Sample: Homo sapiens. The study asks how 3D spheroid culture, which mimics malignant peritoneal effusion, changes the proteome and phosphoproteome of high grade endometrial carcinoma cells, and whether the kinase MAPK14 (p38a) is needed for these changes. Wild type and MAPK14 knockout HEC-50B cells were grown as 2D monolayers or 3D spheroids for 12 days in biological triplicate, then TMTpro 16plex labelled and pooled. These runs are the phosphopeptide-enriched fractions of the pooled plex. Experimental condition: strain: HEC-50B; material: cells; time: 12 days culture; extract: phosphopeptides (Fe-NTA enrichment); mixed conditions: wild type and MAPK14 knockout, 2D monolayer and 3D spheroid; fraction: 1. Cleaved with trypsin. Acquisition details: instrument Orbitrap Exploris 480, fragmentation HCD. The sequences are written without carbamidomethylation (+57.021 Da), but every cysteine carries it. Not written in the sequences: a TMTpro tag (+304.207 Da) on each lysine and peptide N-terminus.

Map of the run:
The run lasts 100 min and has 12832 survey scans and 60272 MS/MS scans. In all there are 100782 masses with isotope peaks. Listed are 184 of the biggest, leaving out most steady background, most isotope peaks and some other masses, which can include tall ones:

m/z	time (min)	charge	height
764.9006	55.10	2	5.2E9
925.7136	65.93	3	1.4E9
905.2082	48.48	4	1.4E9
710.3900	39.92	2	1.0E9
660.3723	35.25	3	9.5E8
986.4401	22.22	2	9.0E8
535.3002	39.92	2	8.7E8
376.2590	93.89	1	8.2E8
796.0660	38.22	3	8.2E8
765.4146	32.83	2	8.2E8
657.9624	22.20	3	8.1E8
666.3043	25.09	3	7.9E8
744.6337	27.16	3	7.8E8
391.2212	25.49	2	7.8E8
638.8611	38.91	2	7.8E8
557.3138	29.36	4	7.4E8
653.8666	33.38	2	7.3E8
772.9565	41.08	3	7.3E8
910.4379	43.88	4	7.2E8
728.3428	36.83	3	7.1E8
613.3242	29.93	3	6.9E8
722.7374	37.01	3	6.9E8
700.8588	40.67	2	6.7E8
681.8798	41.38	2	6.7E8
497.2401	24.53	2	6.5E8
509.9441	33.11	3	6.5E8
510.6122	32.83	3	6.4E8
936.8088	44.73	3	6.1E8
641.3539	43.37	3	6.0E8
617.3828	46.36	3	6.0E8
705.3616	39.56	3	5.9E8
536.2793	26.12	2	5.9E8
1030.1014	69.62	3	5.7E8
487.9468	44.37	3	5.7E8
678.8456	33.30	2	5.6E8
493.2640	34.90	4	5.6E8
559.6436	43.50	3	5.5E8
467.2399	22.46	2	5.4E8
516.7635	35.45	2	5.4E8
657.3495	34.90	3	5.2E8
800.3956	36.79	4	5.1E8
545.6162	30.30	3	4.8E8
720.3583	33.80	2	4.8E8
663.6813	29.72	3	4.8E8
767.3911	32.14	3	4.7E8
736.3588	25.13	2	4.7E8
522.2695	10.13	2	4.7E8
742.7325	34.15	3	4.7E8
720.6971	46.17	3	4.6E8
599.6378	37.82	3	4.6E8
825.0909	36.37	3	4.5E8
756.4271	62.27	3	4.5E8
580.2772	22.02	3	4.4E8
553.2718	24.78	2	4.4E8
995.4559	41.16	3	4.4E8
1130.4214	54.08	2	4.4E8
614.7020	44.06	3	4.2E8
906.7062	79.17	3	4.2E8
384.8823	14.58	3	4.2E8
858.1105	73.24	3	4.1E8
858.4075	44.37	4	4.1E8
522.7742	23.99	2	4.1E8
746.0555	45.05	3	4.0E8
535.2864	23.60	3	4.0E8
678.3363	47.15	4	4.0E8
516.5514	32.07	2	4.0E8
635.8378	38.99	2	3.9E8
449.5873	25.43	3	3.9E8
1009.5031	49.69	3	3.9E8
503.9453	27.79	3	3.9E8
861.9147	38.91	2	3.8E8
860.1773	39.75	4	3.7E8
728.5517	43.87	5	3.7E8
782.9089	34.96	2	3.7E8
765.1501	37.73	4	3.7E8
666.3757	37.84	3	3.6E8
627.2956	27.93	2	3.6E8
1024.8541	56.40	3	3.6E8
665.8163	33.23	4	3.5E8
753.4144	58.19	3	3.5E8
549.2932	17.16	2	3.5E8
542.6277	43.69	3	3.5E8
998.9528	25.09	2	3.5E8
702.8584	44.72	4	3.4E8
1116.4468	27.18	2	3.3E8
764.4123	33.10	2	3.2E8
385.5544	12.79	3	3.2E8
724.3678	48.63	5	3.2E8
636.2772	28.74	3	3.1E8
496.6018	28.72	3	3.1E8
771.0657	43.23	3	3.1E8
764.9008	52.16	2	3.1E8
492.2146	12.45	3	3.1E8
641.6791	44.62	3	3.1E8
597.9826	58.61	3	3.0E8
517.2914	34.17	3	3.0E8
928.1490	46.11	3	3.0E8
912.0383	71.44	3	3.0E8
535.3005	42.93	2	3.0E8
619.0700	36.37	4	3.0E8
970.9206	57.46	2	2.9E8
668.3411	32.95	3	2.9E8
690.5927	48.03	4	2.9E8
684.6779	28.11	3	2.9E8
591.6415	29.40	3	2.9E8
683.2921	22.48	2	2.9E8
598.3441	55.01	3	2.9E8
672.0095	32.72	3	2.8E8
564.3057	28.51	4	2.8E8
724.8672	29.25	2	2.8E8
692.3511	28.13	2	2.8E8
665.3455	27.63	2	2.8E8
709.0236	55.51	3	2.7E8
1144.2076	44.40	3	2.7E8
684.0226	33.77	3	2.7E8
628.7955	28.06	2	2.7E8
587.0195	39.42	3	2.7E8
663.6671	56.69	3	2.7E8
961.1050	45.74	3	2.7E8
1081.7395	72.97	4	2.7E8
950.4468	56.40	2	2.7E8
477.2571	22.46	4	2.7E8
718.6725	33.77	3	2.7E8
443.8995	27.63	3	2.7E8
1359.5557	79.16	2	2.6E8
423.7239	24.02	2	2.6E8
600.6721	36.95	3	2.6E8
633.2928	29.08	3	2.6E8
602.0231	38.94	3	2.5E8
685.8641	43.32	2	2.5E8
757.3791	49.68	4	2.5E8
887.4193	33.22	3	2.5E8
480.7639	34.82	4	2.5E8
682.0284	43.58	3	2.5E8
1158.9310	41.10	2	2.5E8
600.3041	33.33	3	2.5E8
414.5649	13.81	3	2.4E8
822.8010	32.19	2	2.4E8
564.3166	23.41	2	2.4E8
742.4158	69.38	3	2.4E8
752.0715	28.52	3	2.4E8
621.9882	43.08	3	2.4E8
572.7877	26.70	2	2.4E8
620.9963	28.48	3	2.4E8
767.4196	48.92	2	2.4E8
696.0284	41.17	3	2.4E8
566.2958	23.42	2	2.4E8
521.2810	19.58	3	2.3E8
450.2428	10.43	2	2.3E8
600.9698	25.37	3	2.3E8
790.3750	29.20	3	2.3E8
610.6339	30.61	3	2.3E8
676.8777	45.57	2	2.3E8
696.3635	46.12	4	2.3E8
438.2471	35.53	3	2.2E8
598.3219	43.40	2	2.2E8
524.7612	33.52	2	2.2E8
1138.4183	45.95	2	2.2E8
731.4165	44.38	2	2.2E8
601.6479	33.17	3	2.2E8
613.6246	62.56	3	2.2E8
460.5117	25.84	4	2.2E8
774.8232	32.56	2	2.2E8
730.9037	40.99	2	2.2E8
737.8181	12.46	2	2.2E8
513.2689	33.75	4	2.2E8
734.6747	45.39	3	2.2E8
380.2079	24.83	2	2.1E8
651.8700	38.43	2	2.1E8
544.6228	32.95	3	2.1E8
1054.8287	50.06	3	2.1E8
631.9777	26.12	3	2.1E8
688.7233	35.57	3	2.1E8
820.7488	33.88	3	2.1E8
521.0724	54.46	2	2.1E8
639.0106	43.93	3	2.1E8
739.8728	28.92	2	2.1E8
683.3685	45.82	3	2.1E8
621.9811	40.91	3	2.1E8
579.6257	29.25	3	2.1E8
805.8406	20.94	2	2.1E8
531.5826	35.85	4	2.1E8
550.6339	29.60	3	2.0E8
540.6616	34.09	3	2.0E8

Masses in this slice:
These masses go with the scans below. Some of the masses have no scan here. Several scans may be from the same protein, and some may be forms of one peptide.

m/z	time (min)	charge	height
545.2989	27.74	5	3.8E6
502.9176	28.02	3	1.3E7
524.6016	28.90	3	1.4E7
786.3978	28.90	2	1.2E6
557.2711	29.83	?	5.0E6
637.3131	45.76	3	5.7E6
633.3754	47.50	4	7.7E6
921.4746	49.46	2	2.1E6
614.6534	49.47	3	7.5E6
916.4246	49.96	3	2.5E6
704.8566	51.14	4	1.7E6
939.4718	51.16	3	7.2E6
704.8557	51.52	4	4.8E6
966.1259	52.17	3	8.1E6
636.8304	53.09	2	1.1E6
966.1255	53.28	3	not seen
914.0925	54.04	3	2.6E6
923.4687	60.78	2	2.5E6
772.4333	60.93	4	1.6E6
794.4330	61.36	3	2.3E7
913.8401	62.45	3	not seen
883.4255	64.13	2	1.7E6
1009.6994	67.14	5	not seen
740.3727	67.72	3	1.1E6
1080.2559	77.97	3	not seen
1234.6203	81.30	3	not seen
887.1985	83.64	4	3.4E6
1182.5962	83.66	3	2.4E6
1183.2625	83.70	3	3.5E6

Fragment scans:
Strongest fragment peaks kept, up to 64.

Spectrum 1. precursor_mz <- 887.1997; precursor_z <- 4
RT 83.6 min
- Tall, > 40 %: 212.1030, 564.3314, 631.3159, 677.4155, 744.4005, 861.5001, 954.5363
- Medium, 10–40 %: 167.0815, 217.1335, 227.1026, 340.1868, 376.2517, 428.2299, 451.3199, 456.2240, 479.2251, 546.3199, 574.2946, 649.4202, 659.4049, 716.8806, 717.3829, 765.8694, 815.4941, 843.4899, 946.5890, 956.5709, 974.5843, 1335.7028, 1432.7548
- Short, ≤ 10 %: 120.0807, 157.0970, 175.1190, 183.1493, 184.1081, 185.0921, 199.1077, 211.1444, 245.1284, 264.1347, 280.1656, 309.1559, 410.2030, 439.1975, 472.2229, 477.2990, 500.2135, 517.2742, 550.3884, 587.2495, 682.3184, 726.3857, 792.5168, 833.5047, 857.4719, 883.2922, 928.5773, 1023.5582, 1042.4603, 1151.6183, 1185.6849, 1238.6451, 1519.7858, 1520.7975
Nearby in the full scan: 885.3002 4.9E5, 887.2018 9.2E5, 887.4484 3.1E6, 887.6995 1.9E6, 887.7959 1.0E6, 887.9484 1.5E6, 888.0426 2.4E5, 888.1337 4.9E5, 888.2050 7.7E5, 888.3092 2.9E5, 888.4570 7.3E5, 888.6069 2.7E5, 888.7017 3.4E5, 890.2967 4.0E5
What each peak is:
ion	m/z
y1	175.1190
y5	517.2742
y6	574.2946
y7	631.3159
y8	744.4005
y10	954.5363
y15 2+	765.8694
b1	376.2517
b2	477.2990
b3	564.3314
b4	677.4155
b6	861.5001
b7	974.5843
b9	1185.6849
y8-H2O	726.3857
y11-H3PO4	1023.5582
y12-H3PO4	1151.6183
y13-H3PO4	1238.6451
y14-H3PO4	1335.7028
y15-H3PO4	1432.7548
y15-H3PO4 2+	716.8806
y16-H3PO4	1519.7858
b3-H2O	546.3199
b4-H2O	659.4049
b6-H2O	843.4899
b7-H2O	956.5709
a4	649.4202
a6	833.5047
a7	946.5890
internal PS-CO	157.0970
internal PS-H2O	167.0815
internal LP-CO	183.1493
internal PN-CO	184.1081
internal PS	185.0921
internal PE-CO	199.1077
internal LP	211.1444
internal PN	212.1030
internal PF-CO	217.1335
internal PE	227.1026
internal PF	245.1284
internal PNP	309.1559
internal PEL	340.1868
internal PPSQ	410.2030
internal PNPF	456.2240
internal PELCS	587.2495
internal PNPFPE	682.3184
immonium F	120.0807
y15-H3PO4 2+ iso1	717.3829
y16-H3PO4 iso1	1520.7975
Ranked matches:
- ATSLPSIPNPFPELCSPPSQS(ph)PILGGPSSAR (98%)
Protein: Growth factor receptor-bound protein 7 (GRB7, Q14451)

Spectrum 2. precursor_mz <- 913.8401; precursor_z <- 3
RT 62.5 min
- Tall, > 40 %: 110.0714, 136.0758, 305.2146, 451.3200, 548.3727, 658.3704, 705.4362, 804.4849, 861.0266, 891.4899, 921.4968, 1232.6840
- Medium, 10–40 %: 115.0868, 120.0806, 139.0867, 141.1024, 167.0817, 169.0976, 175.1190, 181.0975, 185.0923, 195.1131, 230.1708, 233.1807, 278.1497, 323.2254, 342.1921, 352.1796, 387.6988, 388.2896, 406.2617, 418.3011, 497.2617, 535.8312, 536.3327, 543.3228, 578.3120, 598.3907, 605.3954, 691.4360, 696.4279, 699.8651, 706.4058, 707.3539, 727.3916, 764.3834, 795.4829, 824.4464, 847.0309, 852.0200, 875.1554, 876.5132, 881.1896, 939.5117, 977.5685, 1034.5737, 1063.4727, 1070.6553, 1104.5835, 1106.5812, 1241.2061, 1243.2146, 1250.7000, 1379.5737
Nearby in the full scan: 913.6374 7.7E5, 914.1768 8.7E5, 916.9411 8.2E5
What each peak is:
ion	m/z
y1	175.1190
y6	658.3704
b1	406.2617
b4	706.4058
b6	876.5132
b8 2+	705.4362
b10 2+	804.4849
b11 2+	861.0266
y7-H3PO4	727.3916
y8-H3PO4	824.4464
y9-H3PO4	921.4968
y10-H3PO4	1034.5737
y12-H3PO4	1232.6840
b8-H2O 2+	696.4279
b10-H2O 2+	795.4829
b11-H2O 2+	852.0200
prec-H3PO4 3+	881.1896
tag ion	305.2146
Ranked matches:
- TQATGLTKPTLPPS(ph)PLMAAR (99%)
Protein: Rho GTPase-activating protein 8 (ARHGAP8, P85298)

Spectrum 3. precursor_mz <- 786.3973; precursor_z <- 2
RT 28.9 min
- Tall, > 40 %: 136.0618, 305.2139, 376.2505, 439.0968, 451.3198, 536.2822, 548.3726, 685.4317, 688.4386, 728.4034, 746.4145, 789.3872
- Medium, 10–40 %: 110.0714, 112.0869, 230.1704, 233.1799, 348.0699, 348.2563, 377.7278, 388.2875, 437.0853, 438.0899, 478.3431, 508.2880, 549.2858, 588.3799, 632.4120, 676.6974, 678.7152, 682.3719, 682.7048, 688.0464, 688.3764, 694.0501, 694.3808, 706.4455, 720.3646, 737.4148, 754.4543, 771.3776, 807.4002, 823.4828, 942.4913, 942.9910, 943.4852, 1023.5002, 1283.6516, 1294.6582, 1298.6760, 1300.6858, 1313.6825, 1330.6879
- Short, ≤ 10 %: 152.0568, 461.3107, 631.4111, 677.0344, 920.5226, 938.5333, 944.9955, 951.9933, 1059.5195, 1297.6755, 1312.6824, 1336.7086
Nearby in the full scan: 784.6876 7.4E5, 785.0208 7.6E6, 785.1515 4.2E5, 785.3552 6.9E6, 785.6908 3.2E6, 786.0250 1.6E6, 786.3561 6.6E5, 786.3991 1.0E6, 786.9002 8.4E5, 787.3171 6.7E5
What each peak is:
ion	m/z
y1	451.3198
y2	588.3799
y3	685.4317
b1	376.2505
b2	536.2822
b4	720.3646
y4-H3PO4	754.4543
y4-H3PO4 2+	377.7278
y6-H3PO4	938.5333
b5-H3PO4	789.3872
b7-H3PO4	1023.5002
a1	348.2563
a2	508.2880
prec-H3PO4 2+	737.4148
immonium H	110.0714
tag ion	305.2139
Ranked matches:
- ACPSS(ph)PHK (99%)
Protein: SLIT-ROBO Rho GTPase-activating protein 3 (SRGAP3, O43295)

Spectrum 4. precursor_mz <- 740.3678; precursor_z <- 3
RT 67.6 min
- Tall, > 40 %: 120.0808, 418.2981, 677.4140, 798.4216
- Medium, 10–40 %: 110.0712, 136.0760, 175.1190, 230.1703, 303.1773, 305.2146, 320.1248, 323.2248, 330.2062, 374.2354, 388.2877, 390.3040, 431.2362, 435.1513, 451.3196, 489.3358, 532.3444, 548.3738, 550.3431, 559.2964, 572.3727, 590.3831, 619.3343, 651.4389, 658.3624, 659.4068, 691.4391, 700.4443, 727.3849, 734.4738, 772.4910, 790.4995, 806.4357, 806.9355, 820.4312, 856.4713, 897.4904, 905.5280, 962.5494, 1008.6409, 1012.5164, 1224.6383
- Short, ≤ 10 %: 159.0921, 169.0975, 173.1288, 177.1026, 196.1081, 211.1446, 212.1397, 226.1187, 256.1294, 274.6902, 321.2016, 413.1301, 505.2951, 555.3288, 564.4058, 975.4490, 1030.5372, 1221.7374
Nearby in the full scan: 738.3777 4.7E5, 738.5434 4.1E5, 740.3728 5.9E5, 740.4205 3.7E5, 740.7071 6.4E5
What each peak is:
ion	m/z
y1	175.1190
y2	303.1773
y3	431.2362
y4	559.2964
y5	658.3624
b1	418.2981
b2	489.3358
b3	590.3831
b4	677.4140
b5	790.4995
b6	905.5280
b7	962.5494
b9	1224.6383
y6-H3PO4	727.3849
y7-H3PO4	798.4216
y8-H3PO4	897.4904
y9-H3PO4	1012.5164
b3-H2O	572.3727
b4-H2O	659.4068
b5-H2O	772.4910
a1	390.3040
internal DGF	320.1248
internal DGFD	435.1513
immonium F	120.0808
tag ion	305.2146
Ranked matches:
- IATSLDGFDVAS(ph)VQQQR (90%)
Protein: Perilipin-3 (PLIN3, O60664)

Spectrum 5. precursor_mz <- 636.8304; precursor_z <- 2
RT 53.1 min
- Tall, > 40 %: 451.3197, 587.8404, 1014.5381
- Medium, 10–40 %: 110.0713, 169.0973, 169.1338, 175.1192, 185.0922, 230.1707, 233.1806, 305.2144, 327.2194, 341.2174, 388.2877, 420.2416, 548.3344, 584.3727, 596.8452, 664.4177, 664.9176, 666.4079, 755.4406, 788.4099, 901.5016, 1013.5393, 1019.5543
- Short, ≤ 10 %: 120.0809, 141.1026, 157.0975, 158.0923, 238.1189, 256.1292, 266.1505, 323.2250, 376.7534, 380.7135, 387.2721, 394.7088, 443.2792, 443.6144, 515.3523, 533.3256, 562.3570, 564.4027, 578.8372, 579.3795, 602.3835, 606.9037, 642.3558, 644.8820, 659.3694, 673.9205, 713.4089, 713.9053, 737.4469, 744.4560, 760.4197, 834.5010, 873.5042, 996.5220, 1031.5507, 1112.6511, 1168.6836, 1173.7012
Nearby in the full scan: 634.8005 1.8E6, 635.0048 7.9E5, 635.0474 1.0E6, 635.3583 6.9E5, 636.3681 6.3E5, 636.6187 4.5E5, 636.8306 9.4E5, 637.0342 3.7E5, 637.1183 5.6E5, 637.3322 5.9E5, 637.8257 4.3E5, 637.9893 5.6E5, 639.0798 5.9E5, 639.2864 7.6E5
What each peak is:
ion	m/z
y1	175.1192
y3	387.2721
b1	420.2416
b2	533.3256
y1-NH3	158.0923
y6-H3PO4	642.3558
y7-H3PO4	755.4406
b4-H3PO4	659.3694
b5-H3PO4	788.4099
b6-H3PO4	901.5016
a3	562.3570
prec-H3PO4 2+	587.8404
tag ion	305.2144
Ranked matches:
- DLGS(ph)ELVR (99%)
Protein: Hepatocyte growth factor receptor (MET, P08581)

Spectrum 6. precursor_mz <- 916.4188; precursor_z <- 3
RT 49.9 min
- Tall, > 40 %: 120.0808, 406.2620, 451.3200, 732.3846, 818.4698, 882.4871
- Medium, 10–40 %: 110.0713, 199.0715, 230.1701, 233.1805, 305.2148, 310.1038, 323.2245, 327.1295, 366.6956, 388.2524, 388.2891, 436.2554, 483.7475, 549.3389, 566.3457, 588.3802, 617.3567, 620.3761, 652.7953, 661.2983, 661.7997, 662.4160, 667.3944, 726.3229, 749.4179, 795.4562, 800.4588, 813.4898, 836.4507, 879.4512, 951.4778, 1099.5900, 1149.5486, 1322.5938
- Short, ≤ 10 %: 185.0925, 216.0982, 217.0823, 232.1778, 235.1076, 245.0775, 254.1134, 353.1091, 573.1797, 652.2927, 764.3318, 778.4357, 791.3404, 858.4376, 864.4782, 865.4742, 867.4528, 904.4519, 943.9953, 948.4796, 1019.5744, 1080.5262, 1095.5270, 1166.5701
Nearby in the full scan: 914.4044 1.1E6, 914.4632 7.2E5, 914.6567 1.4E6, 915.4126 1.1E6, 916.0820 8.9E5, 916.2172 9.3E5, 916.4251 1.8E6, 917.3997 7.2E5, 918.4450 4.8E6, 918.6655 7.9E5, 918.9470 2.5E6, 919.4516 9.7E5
What each peak is:
ion	m/z
y1	451.3200
y2	566.3457
y3	667.3944
y4	795.4562
y5	882.4871
b1	436.2554
b2	549.3389
b3	620.3761
b4	749.4179
b5	836.4507
b6	951.4778
b7	1080.5262
y5-H2O	864.4782
b8-H3PO4	1149.5486
tag ion	305.2148
y5-H2O iso1	865.4742
Ranked matches:
- MLAESDES(ph)GDEESVSQTDK as its M+2 isotope (80%)
- MLAESDESGDEES(ph)VSQTDK as its M+2 isotope (15%)
Localization is not certain.
Protein: Oxysterol-binding protein 1 (OSBP, P22059)

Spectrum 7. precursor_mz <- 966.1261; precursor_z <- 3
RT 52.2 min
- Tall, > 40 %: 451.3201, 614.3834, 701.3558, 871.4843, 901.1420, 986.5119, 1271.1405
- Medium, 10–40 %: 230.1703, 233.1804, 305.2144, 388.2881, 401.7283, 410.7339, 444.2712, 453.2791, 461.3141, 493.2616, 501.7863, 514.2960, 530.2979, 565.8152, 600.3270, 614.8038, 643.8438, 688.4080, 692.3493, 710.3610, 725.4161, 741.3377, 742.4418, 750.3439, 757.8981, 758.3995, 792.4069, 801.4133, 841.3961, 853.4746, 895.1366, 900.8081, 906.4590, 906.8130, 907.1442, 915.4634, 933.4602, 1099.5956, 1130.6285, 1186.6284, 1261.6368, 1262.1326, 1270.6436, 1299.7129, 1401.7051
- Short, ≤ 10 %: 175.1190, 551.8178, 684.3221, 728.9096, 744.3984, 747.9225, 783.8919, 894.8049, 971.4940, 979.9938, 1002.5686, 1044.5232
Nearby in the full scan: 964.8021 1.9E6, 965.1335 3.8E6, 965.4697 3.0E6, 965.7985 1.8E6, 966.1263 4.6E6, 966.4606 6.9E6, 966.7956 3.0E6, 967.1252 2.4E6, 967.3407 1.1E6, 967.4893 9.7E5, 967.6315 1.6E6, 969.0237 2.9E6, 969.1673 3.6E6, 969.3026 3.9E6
What each peak is:
ion	m/z
y1	451.3201
y2	614.3834
y3	742.4418
y4	871.4843
y5	986.5119
y6	1099.5956
y7	1186.6284
y8	1299.7129
b1	461.3141
b5 2+	410.7339
b9 2+	614.8038
y3-NH3	725.4161
y4-H2O	853.4746
b4-H2O	688.4080
b5-H2O 2+	401.7283
b7-H3PO4	1002.5686
b7-H3PO4 2+	501.7863
b8-H3PO4 2+	530.2979
b9-H3PO4	1130.6285
b9-H3PO4 2+	565.8152
b12-H3PO4 2+	750.3439
prec-H3PO4 3+	933.4602
tag ion	305.2144
Ranked matches:
- RTGSNIS(ph)GASS(ph)DISLDEQYK (40%)
- RTGSNIS(ph)GAS(ph)SDISLDEQYK (30%)
- RTGS(ph)NISGASS(ph)DISLDEQYK (10%)
- RTGS(ph)NISGAS(ph)SDISLDEQYK (10%)
Localization is not certain.
Protein: Oxysterol-binding protein 1 (OSBP, P22059)

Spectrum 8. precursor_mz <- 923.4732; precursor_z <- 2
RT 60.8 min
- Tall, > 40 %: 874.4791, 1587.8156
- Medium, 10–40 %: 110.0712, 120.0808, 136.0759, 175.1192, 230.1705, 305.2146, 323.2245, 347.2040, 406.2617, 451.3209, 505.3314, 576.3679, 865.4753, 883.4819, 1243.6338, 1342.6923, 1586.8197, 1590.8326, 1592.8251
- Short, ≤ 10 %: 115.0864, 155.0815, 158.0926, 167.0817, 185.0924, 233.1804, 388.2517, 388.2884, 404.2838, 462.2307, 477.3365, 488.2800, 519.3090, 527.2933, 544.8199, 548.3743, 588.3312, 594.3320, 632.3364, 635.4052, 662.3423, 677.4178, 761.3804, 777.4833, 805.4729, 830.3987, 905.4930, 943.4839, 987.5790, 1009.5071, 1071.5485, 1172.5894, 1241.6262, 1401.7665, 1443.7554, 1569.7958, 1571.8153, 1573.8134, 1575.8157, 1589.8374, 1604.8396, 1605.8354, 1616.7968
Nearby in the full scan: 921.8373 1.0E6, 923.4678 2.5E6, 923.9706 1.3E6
What each peak is:
ion	m/z
y1	175.1192
y3	347.2040
y4	462.2307
y6	632.3364
y7	761.3804
b1	406.2617
b2	505.3314
b3	576.3679
b4	677.4178
b5	805.4729
y1-NH3	158.0926
y8-H3PO4	830.3987
y9-H3PO4	943.4839
y10-H3PO4	1071.5485
y11-H3PO4	1172.5894
y12-H3PO4	1243.6338
y13-H3PO4	1342.6923
b7-H3PO4	987.5790
b11-H3PO4	1401.7665
a2	477.3365
a3	548.3743
a5	777.4833
prec-H3PO4 2+	874.4791
tag ion	305.2146
Ranked matches:
- TVATQLS(ph)EAVDATR (99%)
Protein: Perilipin-3 (PLIN3, O60664)

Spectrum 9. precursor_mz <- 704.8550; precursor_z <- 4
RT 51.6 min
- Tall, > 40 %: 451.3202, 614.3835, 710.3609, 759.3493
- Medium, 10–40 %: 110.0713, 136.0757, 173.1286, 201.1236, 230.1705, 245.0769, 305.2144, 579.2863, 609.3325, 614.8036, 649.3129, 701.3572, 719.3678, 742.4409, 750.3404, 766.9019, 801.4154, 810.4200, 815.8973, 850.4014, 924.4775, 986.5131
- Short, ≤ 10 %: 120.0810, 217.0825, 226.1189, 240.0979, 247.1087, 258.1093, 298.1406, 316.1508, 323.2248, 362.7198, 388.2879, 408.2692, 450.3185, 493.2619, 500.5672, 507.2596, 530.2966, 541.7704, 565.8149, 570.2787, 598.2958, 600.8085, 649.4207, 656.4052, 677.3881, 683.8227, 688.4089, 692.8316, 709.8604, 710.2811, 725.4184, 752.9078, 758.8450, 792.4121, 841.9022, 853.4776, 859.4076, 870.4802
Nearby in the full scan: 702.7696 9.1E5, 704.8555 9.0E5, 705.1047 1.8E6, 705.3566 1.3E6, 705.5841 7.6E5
What each peak is:
ion	m/z
y1	451.3202
y2	614.3835
y3	742.4409
y5	986.5131
b6 2+	507.2596
b8 2+	579.2863
b9 2+	614.8036
b12 2+	759.3493
b13 2+	815.8973
b14 2+	859.4076
y3-NH3	725.4184
y4-H2O	853.4776
b4-H3PO4	688.4089
b7-H2O 2+	541.7704
b8-H3PO4 2+	530.2966
b8-H2O 2+	570.2787
b9-H3PO4 2+	565.8149
b10-H3PO4 2+	609.3325
b10-H2O 2+	649.3129
b11-H2O 2+	692.8316
b12-H3PO4 2+	710.3609
b12-H2O 2+	750.3404
b13-H3PO4 2+	766.9019
b14-H3PO4 2+	810.4200
b14-H2O 2+	850.4014
b16-H3PO4 2+	924.4775
internal IS-CO	173.1286
internal IS	201.1236
internal DE-CO	217.0825
internal EQ-H2O	240.0979
internal DE	245.0769
internal EQ	258.1093
internal SDI-H2O	298.1406
internal SDI	316.1508
immonium Y	136.0757
tag ion	305.2144
Ranked matches:
- RTGS(ph)NISGASSDISLDEQYK (60%)
- RTGSNIS(ph)GASSDISLDEQYK (25%)
- RT(ph)GSNISGASSDISLDEQYK (10%)
Localization is not certain.
Protein: Oxysterol-binding protein 1 (OSBP, P22059)

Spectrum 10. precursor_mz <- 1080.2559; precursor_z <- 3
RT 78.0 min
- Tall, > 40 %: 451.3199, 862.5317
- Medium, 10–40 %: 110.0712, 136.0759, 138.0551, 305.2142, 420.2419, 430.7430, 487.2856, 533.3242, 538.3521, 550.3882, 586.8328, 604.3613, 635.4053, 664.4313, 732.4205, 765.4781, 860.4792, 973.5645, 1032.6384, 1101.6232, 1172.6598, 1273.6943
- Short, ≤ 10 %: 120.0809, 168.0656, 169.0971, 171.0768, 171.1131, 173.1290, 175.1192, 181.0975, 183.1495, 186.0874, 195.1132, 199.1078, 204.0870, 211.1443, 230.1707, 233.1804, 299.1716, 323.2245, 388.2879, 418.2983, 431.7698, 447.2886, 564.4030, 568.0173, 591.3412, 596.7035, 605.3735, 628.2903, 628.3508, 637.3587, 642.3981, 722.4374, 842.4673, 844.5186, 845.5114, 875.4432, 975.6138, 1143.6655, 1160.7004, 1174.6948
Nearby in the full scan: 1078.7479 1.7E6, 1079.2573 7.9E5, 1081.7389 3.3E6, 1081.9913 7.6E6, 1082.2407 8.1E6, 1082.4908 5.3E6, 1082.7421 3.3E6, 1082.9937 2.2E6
What each peak is:
ion	m/z
y1	451.3199
y2	550.3882
y3	664.4313
y4	765.4781
y5	862.5317
y5 2+	431.7698
y6	975.6138
y7	1032.6384
y8	1160.7004
b1	420.2419
b2	533.3242
b3	604.3613
b4	732.4205
b5	860.4792
b6	973.5645
b7	1101.6232
b8	1172.6598
y5-H2O	844.5186
y5-NH3	845.5114
y8-NH3	1143.6655
b5-H2O	842.4673
internal LG	171.1131
internal PT-H2O	181.0975
internal LP-CO	183.1495
internal QG	186.0874
internal PT	199.1078
internal LP	211.1443
internal IQG	299.1716
tag ion	305.2142
Ranked matches:
- DIAQQLQATCTSLGSSIQGLPTNVK (99%)
Protein: Perilipin-3 (PLIN3, O60664)

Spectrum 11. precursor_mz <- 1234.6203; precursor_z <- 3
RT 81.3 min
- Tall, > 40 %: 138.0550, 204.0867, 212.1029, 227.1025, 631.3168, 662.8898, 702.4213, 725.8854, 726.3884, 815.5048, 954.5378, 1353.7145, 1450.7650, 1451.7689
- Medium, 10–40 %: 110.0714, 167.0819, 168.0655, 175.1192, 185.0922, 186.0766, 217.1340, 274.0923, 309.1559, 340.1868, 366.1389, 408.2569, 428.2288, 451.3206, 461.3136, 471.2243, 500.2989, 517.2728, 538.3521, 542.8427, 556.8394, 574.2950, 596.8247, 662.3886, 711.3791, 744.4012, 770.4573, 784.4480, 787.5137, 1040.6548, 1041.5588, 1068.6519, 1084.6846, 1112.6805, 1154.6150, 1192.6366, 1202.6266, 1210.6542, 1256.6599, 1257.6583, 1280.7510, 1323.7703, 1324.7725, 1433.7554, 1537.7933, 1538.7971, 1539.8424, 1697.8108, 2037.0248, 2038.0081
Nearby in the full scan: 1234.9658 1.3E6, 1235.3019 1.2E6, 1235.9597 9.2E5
Against scan 1, this peptide measures about 156.07 Da heavier. Shared peaks include that scan's y1, y5, y6, y7, y8 and y10.
What each peak is:
ion	m/z
y1	175.1192
y5	517.2728
y6	574.2950
y7	631.3168
y8	744.4012
y10	954.5378
y13	1256.6599
y14	1353.7145
y15	1450.7650
y15 2+	725.8854
y16	1537.7933
y20	2037.0248
b1	461.3136
b8	1210.6542
b10 2+	711.3791
y8-H2O	726.3884
b4-H3PO4	702.4213
b5-H3PO4	815.5048
b5-H3PO4 2+	408.2569
b7-H3PO4 2+	500.2989
b8-H3PO4	1112.6805
b8-H2O	1192.6366
b8-H3PO4 2+	556.8394
b8-H2O 2+	596.8247
b10-H3PO4	1323.7703
b10-H3PO4 2+	662.3886
b12-H3PO4 2+	784.4480
internal PS-H2O	167.0819
internal PS	185.0922
internal PN	212.1029
internal PE	227.1025
internal PNP	309.1559
internal PEL	340.1868
internal PFPE	471.2243
b10-H3PO4 2+ iso1	662.8898
y13 iso1	1257.6583
b10-H3PO4 iso1	1324.7725
y15 iso1	1451.7689
y16 iso1	1538.7971
Ranked matches:
- RATS(ph)LPSIPNPFPELCSPPSQSPILGGPSSAR (70%)
- RAT(ph)SLPSIPNPFPELCSPPSQSPILGGPSSAR (20%)
Localization is not certain.
Protein: Growth factor receptor-bound protein 7 (GRB7, Q14451)

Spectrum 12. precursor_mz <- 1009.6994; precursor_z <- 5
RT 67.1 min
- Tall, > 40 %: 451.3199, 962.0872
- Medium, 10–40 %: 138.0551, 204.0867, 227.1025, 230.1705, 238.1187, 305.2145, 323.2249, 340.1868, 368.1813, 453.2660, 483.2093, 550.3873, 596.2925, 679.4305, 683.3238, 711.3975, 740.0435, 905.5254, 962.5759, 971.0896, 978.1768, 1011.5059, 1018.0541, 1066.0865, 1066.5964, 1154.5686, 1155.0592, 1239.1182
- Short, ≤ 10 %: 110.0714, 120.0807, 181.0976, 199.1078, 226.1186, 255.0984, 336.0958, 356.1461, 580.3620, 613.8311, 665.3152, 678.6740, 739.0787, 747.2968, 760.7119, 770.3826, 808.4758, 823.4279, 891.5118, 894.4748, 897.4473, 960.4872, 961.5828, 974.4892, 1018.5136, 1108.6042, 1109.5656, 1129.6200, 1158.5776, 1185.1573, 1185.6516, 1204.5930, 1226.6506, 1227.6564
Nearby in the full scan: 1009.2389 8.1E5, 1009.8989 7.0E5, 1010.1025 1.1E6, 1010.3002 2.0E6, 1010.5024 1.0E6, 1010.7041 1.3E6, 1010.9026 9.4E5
What each peak is:
ion	m/z
y1	451.3199
y2	550.3873
y3	679.4305
y4	808.4758
y5	905.5254
y5 2+	453.2660
y17 2+	1066.0865
internal APG	226.1186
internal LPE	340.1868
internal PEE	356.1461
immonium H	110.0714
tag ion	305.2145
y17 2+ iso1	1066.5964
Ranked matches:
- M(ox)ELDLS(ph)PPHLSSS(ph)PEDLCPAPGTPPGTPRPPDTPLPEEVK as its M+2 isotope (20%)
- M(ox)ELDLS(ph)PPHLSSSPEDLCPAPGT(ph)PPGTPRPPDTPLPEEVK as its M+2 isotope (15%)
- M(ox)ELDLS(ph)PPHLS(ph)SSPEDLCPAPGTPPGTPRPPDTPLPEEVK as its M+2 isotope (5%)
- M(ox)ELDLS(ph)PPHLSS(ph)SPEDLCPAPGTPPGTPRPPDTPLPEEVK as its M+2 isotope (5%)
Localization is not certain.
Protein: Growth factor receptor-bound protein 7 (GRB7, Q14451), if the peptide is right

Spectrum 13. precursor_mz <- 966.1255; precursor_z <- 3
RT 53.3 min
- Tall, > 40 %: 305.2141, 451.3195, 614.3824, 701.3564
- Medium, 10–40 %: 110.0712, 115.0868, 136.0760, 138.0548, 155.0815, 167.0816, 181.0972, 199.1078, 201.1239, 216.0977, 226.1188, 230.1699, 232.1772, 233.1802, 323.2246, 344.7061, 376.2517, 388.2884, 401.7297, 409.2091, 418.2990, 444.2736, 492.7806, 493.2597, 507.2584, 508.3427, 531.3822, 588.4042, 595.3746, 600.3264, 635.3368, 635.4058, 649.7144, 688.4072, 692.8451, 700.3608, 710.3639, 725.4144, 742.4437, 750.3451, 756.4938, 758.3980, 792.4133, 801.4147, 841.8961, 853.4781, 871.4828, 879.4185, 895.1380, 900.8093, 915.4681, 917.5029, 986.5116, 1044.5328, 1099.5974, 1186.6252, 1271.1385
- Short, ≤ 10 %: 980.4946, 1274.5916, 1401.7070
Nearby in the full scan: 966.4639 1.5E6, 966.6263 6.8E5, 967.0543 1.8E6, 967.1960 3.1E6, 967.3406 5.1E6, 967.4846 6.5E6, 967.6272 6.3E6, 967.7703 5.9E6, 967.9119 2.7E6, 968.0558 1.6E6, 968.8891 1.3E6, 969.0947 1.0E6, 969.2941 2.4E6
What each peak is:
ion	m/z
y1	451.3195
y2	614.3824
y3	742.4437
y4	871.4828
y5	986.5116
y6	1099.5974
y7	1186.6252
b6 2+	507.2584
y3-NH3	725.4144
y4-H2O	853.4781
b4-H3PO4	688.4072
b4-H3PO4 2+	344.7061
b5-H3PO4 2+	401.7297
b12-H3PO4 2+	750.3451
internal SGA	216.0977
immonium Y	136.0760
tag ion	305.2141
Ranked matches:
- RTGS(ph)NISGASS(ph)DISLDEQYK (35%)
- RTGS(ph)NIS(ph)GASSDISLDEQYK (25%)
- RTGS(ph)NISGAS(ph)SDISLDEQYK (25%)
- RT(ph)GSNISGASS(ph)DISLDEQYK (5%)
Localization is not certain.
Protein: Oxysterol-binding protein 1 (OSBP, P22059)

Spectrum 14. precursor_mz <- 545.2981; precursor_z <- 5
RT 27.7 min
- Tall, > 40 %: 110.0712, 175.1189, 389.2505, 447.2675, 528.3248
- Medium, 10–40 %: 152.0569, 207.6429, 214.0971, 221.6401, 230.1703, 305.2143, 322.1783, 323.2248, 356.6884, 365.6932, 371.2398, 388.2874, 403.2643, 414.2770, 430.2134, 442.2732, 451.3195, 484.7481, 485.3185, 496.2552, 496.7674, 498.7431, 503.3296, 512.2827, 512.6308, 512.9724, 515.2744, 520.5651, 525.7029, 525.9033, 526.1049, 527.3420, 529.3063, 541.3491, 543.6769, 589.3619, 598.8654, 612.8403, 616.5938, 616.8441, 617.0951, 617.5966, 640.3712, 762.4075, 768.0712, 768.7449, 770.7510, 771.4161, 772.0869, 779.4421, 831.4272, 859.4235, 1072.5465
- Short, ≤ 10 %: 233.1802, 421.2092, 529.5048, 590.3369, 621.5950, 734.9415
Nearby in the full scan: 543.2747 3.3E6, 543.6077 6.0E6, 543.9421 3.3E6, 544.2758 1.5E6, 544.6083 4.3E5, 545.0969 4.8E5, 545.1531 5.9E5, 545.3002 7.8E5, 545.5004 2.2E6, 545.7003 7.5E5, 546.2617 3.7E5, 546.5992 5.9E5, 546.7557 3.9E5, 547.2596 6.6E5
What each peak is:
ion	m/z
y1	451.3195
y4 2+	590.3369
b1	442.2732
b1 2+	221.6401
b2	529.3063
b3 2+	322.1783
b4 2+	365.6932
b5	859.4235
b5 2+	430.2134
b6 2+	498.7431
b8 3+	515.2744
y4-H3PO4 2+	541.3491
y5-H3PO4 2+	598.8654
b4-H2O 2+	356.6884
b5-H2O 2+	421.2092
a1	414.2770
a5	831.4272
prec-H3PO4 5+	525.7029
immonium H	110.0712
tag ion	305.2143
prec-H3PO4 5+ iso1	525.9033
prec-H3PO4 5+ iso2	526.1049
Ranked matches:
- HSNSEHKDS(ph)EKK (99%)
Protein: DNA topoisomerase 1 (TOP1, P11387)

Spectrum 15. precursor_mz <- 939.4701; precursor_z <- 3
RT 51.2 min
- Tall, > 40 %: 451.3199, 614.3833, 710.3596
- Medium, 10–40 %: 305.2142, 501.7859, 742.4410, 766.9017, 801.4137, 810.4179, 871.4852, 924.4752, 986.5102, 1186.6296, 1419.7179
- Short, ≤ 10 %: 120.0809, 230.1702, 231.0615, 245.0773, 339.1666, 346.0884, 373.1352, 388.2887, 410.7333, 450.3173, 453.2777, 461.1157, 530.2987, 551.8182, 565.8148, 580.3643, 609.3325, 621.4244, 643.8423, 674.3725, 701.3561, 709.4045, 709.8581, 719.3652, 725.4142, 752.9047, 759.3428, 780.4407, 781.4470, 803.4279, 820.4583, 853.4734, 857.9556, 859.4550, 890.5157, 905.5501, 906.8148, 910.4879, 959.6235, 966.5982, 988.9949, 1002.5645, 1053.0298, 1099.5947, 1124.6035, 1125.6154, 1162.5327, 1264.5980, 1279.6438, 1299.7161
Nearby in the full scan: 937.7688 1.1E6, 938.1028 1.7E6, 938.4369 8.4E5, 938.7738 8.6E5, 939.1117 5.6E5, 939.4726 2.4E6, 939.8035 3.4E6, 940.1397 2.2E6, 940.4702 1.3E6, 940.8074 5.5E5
What each peak is:
ion	m/z
y1	451.3199
y2	614.3833
y3	742.4410
y4	871.4852
y5	986.5102
y6	1099.5947
y7	1186.6296
y8	1299.7161
b5	820.4583
b5 2+	410.7333
b12 2+	759.3428
y3-NH3	725.4142
y4-H2O	853.4734
b5-NH3	803.4279
b7-H3PO4	1002.5645
b7-H3PO4 2+	501.7859
b8-H3PO4 2+	530.2987
b9-H3PO4 2+	565.8148
b10-H3PO4 2+	609.3325
b12-H3PO4	1419.7179
b12-H3PO4 2+	710.3596
b13-H3PO4 2+	766.9017
b14-H3PO4 2+	810.4179
b16-H3PO4 2+	924.4752
b17-H3PO4 2+	988.9949
b18-H3PO4 2+	1053.0298
prec-H3PO4 3+	906.8148
internal DE	245.0773
internal DEQ	373.1352
tag ion	305.2142
Ranked matches:
- RTGSNIS(ph)GASSDISLDEQYK (99%)
Protein: Oxysterol-binding protein 1 (OSBP, P22059)

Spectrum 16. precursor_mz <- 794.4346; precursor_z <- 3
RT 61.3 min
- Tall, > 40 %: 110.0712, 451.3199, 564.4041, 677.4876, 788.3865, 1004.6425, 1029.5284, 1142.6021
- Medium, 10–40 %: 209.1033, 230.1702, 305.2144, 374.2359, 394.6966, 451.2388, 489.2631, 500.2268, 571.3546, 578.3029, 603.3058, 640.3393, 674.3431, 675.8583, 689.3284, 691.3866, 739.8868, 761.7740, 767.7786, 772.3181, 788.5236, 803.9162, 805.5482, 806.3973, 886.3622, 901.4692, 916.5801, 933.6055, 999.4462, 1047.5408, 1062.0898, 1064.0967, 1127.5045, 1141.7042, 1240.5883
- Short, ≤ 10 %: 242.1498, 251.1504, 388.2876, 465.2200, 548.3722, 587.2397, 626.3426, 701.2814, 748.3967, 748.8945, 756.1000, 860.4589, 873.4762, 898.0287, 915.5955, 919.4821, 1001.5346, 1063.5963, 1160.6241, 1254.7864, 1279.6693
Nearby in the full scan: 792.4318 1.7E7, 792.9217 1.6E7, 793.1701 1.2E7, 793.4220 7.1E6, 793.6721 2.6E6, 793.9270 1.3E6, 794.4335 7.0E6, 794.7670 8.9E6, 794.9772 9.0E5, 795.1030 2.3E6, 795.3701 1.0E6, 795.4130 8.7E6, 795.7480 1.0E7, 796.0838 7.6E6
What each peak is:
ion	m/z
y1	451.3199
y2	564.4041
y3	677.4876
y4	805.5482
y5	933.6055
y6	1004.6425
y7	1141.7042
y7 2+	571.3546
y8	1254.7864
y14 2+	898.0287
b2	587.2397
b4	701.2814
b5	772.3181
b6	886.3622
b7	999.4462
b8	1127.5045
b9	1240.5883
b10 2+	689.3284
y4-NH3	788.5236
y5-NH3	916.5801
b2-H3PO4	489.2631
b4-H3PO4	603.3058
b5-H3PO4	674.3431
b6-H3PO4	788.3865
b7-H3PO4	901.4692
b8-H3PO4	1029.5284
b9-H3PO4	1142.6021
b10-H3PO4	1279.6693
b10-H3PO4 2+	640.3393
b11-H3PO4 2+	675.8583
b12-H3PO4 2+	739.8868
b13-H3PO4 2+	803.9162
b14-H3PO4 2+	860.4589
prec-H3PO4 3+	761.7740
internal HA	209.1033
internal IQ	242.1498
internal LH	251.1504
internal HAQQ	465.2200
immonium H	110.0712
tag ion	305.2144
Ranked matches:
- S(ph)DGGANIQLHAQQLLK (99%)
Protein: Serine/threonine-protein kinase SIK3 (SIK3, Q9Y2K2)

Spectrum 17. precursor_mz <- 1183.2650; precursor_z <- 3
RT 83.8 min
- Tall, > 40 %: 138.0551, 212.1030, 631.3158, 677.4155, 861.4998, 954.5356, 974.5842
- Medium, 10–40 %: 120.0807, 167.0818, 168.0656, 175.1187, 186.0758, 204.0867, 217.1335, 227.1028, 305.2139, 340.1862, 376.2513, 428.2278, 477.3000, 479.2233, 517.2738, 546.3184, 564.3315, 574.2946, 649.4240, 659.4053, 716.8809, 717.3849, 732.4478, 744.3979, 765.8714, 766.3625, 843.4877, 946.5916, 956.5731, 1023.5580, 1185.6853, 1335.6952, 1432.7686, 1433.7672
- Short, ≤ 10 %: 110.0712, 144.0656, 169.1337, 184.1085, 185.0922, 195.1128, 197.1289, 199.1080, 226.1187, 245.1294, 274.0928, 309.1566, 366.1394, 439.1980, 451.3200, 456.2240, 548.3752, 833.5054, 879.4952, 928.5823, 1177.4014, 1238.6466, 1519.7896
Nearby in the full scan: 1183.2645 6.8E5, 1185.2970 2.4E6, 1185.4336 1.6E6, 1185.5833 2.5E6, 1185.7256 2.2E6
What each peak is:
ion	m/z
y1	175.1187
y5	517.2738
y6	574.2946
y7	631.3158
y8	744.3979
y10	954.5356
y15 2+	765.8714
b1	376.2513
b2	477.3000
b3	564.3315
b4	677.4155
b6	861.4998
b7	974.5842
b9	1185.6853
y11-H3PO4	1023.5580
y13-H3PO4	1238.6466
y14-H3PO4	1335.6952
y15-H3PO4 2+	716.8809
y16-H3PO4	1519.7896
b3-H2O	546.3184
b4-H2O	659.4053
b6-H2O	843.4877
b7-H2O	956.5731
a4	649.4240
a6	833.5054
a7	946.5916
internal PS-H2O	167.0818
internal PN-CO	184.1085
internal PS	185.0922
internal PP	195.1128
internal PE-CO	199.1080
internal PN	212.1030
internal PF-CO	217.1335
internal PE	227.1028
internal PF	245.1294
internal PNP	309.1566
internal PEL	340.1862
internal PNPF	456.2240
immonium F	120.0807
tag ion	305.2139
y15-H3PO4 2+ iso1	717.3849
Ranked matches:
- ATSLPSIPNPFPELCSPPSQS(ph)PILGGPSSAR as its M+2 isotope (95%)
Protein: Growth factor receptor-bound protein 7 (GRB7, Q14451)

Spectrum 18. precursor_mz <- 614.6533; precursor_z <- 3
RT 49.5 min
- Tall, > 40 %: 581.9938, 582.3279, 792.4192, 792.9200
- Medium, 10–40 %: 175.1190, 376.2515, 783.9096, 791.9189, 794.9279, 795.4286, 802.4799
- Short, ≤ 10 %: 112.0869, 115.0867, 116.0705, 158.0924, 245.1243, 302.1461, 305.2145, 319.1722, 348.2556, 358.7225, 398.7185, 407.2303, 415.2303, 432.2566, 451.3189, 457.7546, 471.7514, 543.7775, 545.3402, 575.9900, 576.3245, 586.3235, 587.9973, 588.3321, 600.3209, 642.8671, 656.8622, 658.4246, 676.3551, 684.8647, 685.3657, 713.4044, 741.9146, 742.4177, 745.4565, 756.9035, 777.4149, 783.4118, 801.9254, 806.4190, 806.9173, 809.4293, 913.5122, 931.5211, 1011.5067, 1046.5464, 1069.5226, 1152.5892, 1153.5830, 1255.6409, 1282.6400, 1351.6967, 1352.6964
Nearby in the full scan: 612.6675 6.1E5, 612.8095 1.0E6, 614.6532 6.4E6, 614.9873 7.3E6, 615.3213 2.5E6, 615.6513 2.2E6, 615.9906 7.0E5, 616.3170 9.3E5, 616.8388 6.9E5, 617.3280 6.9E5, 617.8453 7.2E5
What each peak is:
ion	m/z
y1	175.1190
y3	319.1722
y4	432.2566
y5	545.3402
y6	658.4246
y7	745.4565
y8	802.4799
y9	931.5211
y10	1046.5464
b1	376.2515
y1-NH3	158.0924
y2-NH3	245.1243
y3-NH3	302.1461
y4-NH3	415.2303
y9-H2O	913.5122
y9-NH3 2+	457.7546
y13-H3PO4 2+	684.8647
b5-H3PO4 2+	407.2303
b6-H3PO4 2+	471.7514
b8-H3PO4 2+	543.7775
b9-H3PO4 2+	600.3209
b10-H3PO4 2+	656.8622
b11-H3PO4 2+	713.4044
b12-H3PO4 2+	741.9146
a1	348.2556
prec-H3PO4 3+	581.9938
immonium R-NH3	112.0869
tag ion	305.2145
prec-H3PO4 3+ iso1	582.3279
y13-H3PO4 2+ iso1	685.3657
b12-H3PO4 2+ iso1	742.4177
Ranked matches:
- APS(ph)RDEGSLLLGSR (99%)
Protein: Leucine-rich repeat-containing protein 41 (LRRC41, Q15345)

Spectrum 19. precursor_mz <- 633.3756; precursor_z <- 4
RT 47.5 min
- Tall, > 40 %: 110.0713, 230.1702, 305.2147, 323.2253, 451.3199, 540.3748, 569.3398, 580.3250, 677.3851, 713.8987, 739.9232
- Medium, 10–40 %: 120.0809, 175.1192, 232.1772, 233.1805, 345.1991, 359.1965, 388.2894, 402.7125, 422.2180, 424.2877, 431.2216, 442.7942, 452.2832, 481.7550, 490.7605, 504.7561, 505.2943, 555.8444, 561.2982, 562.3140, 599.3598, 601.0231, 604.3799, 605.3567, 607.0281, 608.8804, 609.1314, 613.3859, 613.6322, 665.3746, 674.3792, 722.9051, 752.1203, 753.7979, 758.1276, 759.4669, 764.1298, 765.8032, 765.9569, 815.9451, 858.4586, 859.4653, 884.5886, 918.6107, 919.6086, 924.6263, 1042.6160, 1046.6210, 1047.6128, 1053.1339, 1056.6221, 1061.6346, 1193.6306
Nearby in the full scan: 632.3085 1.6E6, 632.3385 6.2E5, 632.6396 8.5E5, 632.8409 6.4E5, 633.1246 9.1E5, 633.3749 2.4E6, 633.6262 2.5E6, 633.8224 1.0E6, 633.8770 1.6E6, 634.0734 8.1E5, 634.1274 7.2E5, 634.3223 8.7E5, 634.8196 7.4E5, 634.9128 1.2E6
What each peak is:
ion	m/z
y1	451.3199
y4 2+	540.3748
b1	452.2832
b2	884.5886
b2 2+	442.7942
b4 2+	555.8444
b5 2+	599.3598
b7-H3PO4 2+	677.3851
a1	424.2877
prec-H3PO4 4+	608.8804
immonium F	120.0809
tag ion	305.2147
prec-H3PO4 4+ iso1	609.1314
Ranked matches:
- FKPESSS(ph)PVKK (75%)
- FKPESS(ph)SPVKK (25%)
Localization is not certain.
Protein: Membrane-associated guanylate kinase, WW and PDZ domain-containing protein 3 (MAGI3, Q5TCQ9)

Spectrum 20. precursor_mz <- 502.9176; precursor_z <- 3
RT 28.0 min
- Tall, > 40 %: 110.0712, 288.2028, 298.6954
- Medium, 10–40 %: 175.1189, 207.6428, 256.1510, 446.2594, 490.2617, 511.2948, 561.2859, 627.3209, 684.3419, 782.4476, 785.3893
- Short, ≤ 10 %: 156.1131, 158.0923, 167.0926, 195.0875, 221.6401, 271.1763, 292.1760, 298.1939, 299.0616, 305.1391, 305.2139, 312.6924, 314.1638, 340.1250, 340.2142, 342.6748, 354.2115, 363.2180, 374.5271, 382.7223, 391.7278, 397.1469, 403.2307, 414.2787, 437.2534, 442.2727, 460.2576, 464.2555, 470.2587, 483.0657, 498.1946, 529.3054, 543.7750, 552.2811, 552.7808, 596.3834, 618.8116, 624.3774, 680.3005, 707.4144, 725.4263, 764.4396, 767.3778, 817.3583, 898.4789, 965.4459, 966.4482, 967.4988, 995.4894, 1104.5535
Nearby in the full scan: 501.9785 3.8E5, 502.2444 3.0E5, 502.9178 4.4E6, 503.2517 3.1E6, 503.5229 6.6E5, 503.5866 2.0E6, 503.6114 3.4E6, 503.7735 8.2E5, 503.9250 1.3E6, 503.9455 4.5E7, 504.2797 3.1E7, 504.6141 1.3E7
What each peak is:
ion	m/z
y1	175.1189
y2	288.2028
y3	403.2307
y4	490.2617
y5	627.3209
y5 2+	314.1638
y6	684.3419
y6 2+	342.6748
y7	785.3893
y8	898.4789
b1	442.2727
b1 2+	221.6401
b2 2+	305.1391
y1-NH3	158.0923
y2-NH3	271.1763
y7-H2O	767.3778
y9-H3PO4	967.4988
b2-H3PO4	511.2948
b2-H3PO4 2+	256.1510
b3-H3PO4	624.3774
b3-H3PO4 2+	312.6924
b4-H3PO4	725.4263
b4-H3PO4 2+	363.2180
b5-H3PO4	782.4476
b5-H3PO4 2+	391.7278
b6-H3PO4 2+	460.2576
b8-H3PO4 2+	561.2859
a1	414.2787
prec-H3PO4 3+	470.2587
internal GH-CO	167.0926
internal GH	195.0875
internal HSD	340.1250
internal GHSD	397.1469
immonium H	110.0712
tag ion	305.2139
Ranked matches:
- HS(ph)LTGHSDIR (99%)
Protein: Serine/threonine-protein kinase SIK3 (SIK3, Q9Y2K2)

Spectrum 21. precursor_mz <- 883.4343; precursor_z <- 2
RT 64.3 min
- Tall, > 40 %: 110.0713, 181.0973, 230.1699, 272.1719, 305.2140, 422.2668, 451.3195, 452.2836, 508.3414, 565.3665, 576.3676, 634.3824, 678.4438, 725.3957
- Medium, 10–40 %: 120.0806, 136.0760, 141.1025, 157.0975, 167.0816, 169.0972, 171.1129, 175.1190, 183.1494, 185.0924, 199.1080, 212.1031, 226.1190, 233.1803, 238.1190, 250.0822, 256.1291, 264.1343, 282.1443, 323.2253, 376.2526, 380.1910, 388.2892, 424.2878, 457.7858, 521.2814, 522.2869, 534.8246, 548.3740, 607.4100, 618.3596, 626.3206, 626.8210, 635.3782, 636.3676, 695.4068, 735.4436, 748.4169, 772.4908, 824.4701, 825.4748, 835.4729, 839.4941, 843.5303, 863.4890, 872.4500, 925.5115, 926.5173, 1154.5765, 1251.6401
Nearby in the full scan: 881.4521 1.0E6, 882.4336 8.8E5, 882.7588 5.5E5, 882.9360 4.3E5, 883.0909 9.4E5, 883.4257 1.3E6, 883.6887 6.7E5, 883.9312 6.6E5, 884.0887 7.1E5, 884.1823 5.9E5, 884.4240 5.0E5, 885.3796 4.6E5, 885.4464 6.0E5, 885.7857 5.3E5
What each peak is: no assignments
Ranked matches: no confident match

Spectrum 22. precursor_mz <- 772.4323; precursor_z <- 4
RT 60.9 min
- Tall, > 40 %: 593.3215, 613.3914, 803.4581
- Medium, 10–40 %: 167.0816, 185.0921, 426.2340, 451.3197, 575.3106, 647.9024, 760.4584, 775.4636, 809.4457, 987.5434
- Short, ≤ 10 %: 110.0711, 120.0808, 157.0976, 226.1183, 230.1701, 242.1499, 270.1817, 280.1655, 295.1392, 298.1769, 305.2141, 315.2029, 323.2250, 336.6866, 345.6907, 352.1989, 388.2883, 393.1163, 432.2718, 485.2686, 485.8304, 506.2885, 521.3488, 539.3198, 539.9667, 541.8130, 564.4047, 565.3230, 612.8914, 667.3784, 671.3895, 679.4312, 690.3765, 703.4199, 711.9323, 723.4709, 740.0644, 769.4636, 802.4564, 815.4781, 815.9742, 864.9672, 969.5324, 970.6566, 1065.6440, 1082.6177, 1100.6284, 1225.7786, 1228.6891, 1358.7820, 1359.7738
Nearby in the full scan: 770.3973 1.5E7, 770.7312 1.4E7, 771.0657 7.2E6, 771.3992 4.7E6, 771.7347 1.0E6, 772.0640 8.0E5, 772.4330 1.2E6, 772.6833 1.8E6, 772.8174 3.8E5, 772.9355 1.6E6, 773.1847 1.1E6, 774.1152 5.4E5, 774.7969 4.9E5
What each peak is:
ion	m/z
y1	451.3197
y3	970.6566
y3 2+	485.8304
y4 2+	521.3488
y6	1225.7786
y6 2+	613.3914
y9 2+	809.4457
y9 3+	539.9667
b2	506.2885
b3	593.3215
b4	690.3765
b5	803.4581
b7	987.5434
b8	1100.6284
b9	1228.6891
y7-H3PO4 2+	647.9024
y8-H3PO4 2+	711.9323
y9-H3PO4 2+	760.4584
y10-NH3 2+	864.9672
b3-H2O	575.3106
b7-H2O	969.5324
b8-H2O	1082.6177
a3	565.3230
a5	775.4636
internal SP-CO	157.0976
internal SP-H2O	167.0816
internal SP	185.0921
internal QP	226.1183
internal IQ	242.1499
internal SPL-H2O	280.1655
internal SPL	298.1769
internal PQS(ph)	393.1163
internal PSIQ	426.2340
internal PSIQL	539.3198
internal PSIQLQ	667.3784
tag ion	305.2141
Ranked matches:
- SNSPLPSIQLQPQS(ph)PSASKK (99%)
Protein: Protocadherin-1 (PCDH1, Q08174)

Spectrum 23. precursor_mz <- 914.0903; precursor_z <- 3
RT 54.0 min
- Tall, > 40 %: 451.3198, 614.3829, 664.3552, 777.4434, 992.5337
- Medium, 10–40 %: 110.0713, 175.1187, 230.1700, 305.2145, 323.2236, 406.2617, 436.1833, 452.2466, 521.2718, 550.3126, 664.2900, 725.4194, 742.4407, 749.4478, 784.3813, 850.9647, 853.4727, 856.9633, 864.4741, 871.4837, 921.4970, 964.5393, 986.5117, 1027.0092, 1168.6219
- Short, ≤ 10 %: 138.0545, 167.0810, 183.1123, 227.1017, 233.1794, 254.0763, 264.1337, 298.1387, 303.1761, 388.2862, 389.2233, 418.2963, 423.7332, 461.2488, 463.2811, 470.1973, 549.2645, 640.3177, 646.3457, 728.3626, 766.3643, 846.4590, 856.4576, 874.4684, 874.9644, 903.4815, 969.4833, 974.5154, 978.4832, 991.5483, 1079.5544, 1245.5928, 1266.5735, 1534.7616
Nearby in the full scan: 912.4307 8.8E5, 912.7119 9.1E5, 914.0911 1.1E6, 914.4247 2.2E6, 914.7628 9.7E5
Relative to scan 15, this peptide measures about 76.14 Da lighter. The peaks in common include that scan's y1, y2, y3, y4 and y5.
What each peak is:
ion	m/z
y1	451.3198
y2	614.3829
y3	742.4407
y4	871.4837
y5	986.5117
b1	406.2617
b2	463.2811
b3	550.3126
b4	664.3552
b5	777.4434
b6	864.4741
b7	921.4970
b8	992.5337
b9	1079.5544
y3-NH3	725.4194
y4-H2O	853.4727
y5-NH3	969.4833
y7-H3PO4	1168.6219
b4-H2O	646.3457
b6-H2O	846.4590
b7-H2O	903.4815
b8-H2O	974.5154
a5	749.4478
a8	964.5393
tag ion	305.2145
Ranked matches:
- TGSNISGASS(ph)DIS(ph)LDEQYK (90%)
- TGSNISGAS(ph)SDIS(ph)LDEQYK (5%)
Localization is not certain.
Protein: Oxysterol-binding protein 1 (OSBP, P22059)

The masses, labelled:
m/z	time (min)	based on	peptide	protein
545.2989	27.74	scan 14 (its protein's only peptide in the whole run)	HSNSEHKDS(ph)EKK	TOP1 (rests on one peptide)
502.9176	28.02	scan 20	HS(ph)LTGHSDIR	SIK3
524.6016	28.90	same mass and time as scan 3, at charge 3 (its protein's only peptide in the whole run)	ACPSS(ph)PHK	SRGAP3 (rests on one peptide)
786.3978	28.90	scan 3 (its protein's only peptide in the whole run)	ACPSS(ph)PHK	SRGAP3 (rests on one peptide)
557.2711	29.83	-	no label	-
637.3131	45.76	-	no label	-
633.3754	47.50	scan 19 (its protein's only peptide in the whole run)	FKPESSS(ph)PVKK (site uncertain)	MAGI3 (rests on one peptide)
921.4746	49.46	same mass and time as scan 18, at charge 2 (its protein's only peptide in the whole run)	APS(ph)RDEGSLLLGSR	LRRC41 (rests on one peptide)
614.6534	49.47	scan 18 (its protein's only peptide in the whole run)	APS(ph)RDEGSLLLGSR	LRRC41 (rests on one peptide)
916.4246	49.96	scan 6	MLAESDES(ph)GDEESVSQTDK as its M+2 isotope (site uncertain)	OSBP
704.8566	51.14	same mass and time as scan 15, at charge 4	RTGSNIS(ph)GASSDISLDEQYK	OSBP
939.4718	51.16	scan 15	RTGSNIS(ph)GASSDISLDEQYK	OSBP
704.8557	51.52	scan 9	RTGS(ph)NISGASSDISLDEQYK (site uncertain)	OSBP
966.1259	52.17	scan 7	RTGSNIS(ph)GASS(ph)DISLDEQYK (site uncertain)	OSBP
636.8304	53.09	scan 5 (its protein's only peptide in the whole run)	DLGS(ph)ELVR	MET (rests on one peptide)
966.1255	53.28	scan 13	RTGS(ph)NISGASS(ph)DISLDEQYK (site uncertain)	OSBP
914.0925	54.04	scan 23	TGSNISGASS(ph)DIS(ph)LDEQYK (site uncertain)	OSBP
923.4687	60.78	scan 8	TVATQLS(ph)EAVDATR	PLIN3
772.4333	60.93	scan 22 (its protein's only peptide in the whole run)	SNSPLPSIQLQPQS(ph)PSASKK	PCDH1 (rests on one peptide)
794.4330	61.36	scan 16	S(ph)DGGANIQLHAQQLLK	SIK3
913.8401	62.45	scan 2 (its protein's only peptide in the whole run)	TQATGLTKPTLPPS(ph)PLMAAR	ARHGAP8 (rests on one peptide)
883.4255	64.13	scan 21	no label	-
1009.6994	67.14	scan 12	M(ox)ELDLS(ph)PPHLSSS(ph)PEDLCPAPGTPPGTPRPPDTPLPEEVK as its M+2 isotope (only a guess)	GRB7, if the peptide is right
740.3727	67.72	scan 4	IATSLDGFDVAS(ph)VQQQR	PLIN3
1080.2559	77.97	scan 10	DIAQQLQATCTSLGSSIQGLPTNVK	PLIN3
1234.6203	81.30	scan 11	RATS(ph)LPSIPNPFPELCSPPSQSPILGGPSSAR (site uncertain)	GRB7
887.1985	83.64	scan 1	ATSLPSIPNPFPELCSPPSQS(ph)PILGGPSSAR	GRB7
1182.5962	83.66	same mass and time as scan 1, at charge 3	ATSLPSIPNPFPELCSPPSQS(ph)PILGGPSSAR	GRB7
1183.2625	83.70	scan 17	ATSLPSIPNPFPELCSPPSQS(ph)PILGGPSSAR as its M+2 isotope	GRB7

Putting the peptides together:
- Scans 1, 11 and 17: 2 peptides of Growth factor receptor-bound protein 7 (GRB7, Q14451). These scans cover residues 60-91 of its 532 residues. Scan 12 may belong here too.
- Scans 4, 8 and 10: 3 peptides of Perilipin-3 (PLIN3, O60664). These scans cover residues 142-155, 214-230 and 332-356 of its 434 residues.
- Scans 6, 7, 9, 13, 15 and 23: 3 peptides of Oxysterol-binding protein 1 (OSBP, P22059). These scans cover residues 186-204 and 376-395 of its 807 residues.
- Scans 16 and 20: 2 peptides of Serine/threonine-protein kinase SIK3 (SIK3, Q9Y2K2). These scans cover residues 551-566 and 977-986 of its 1321 residues.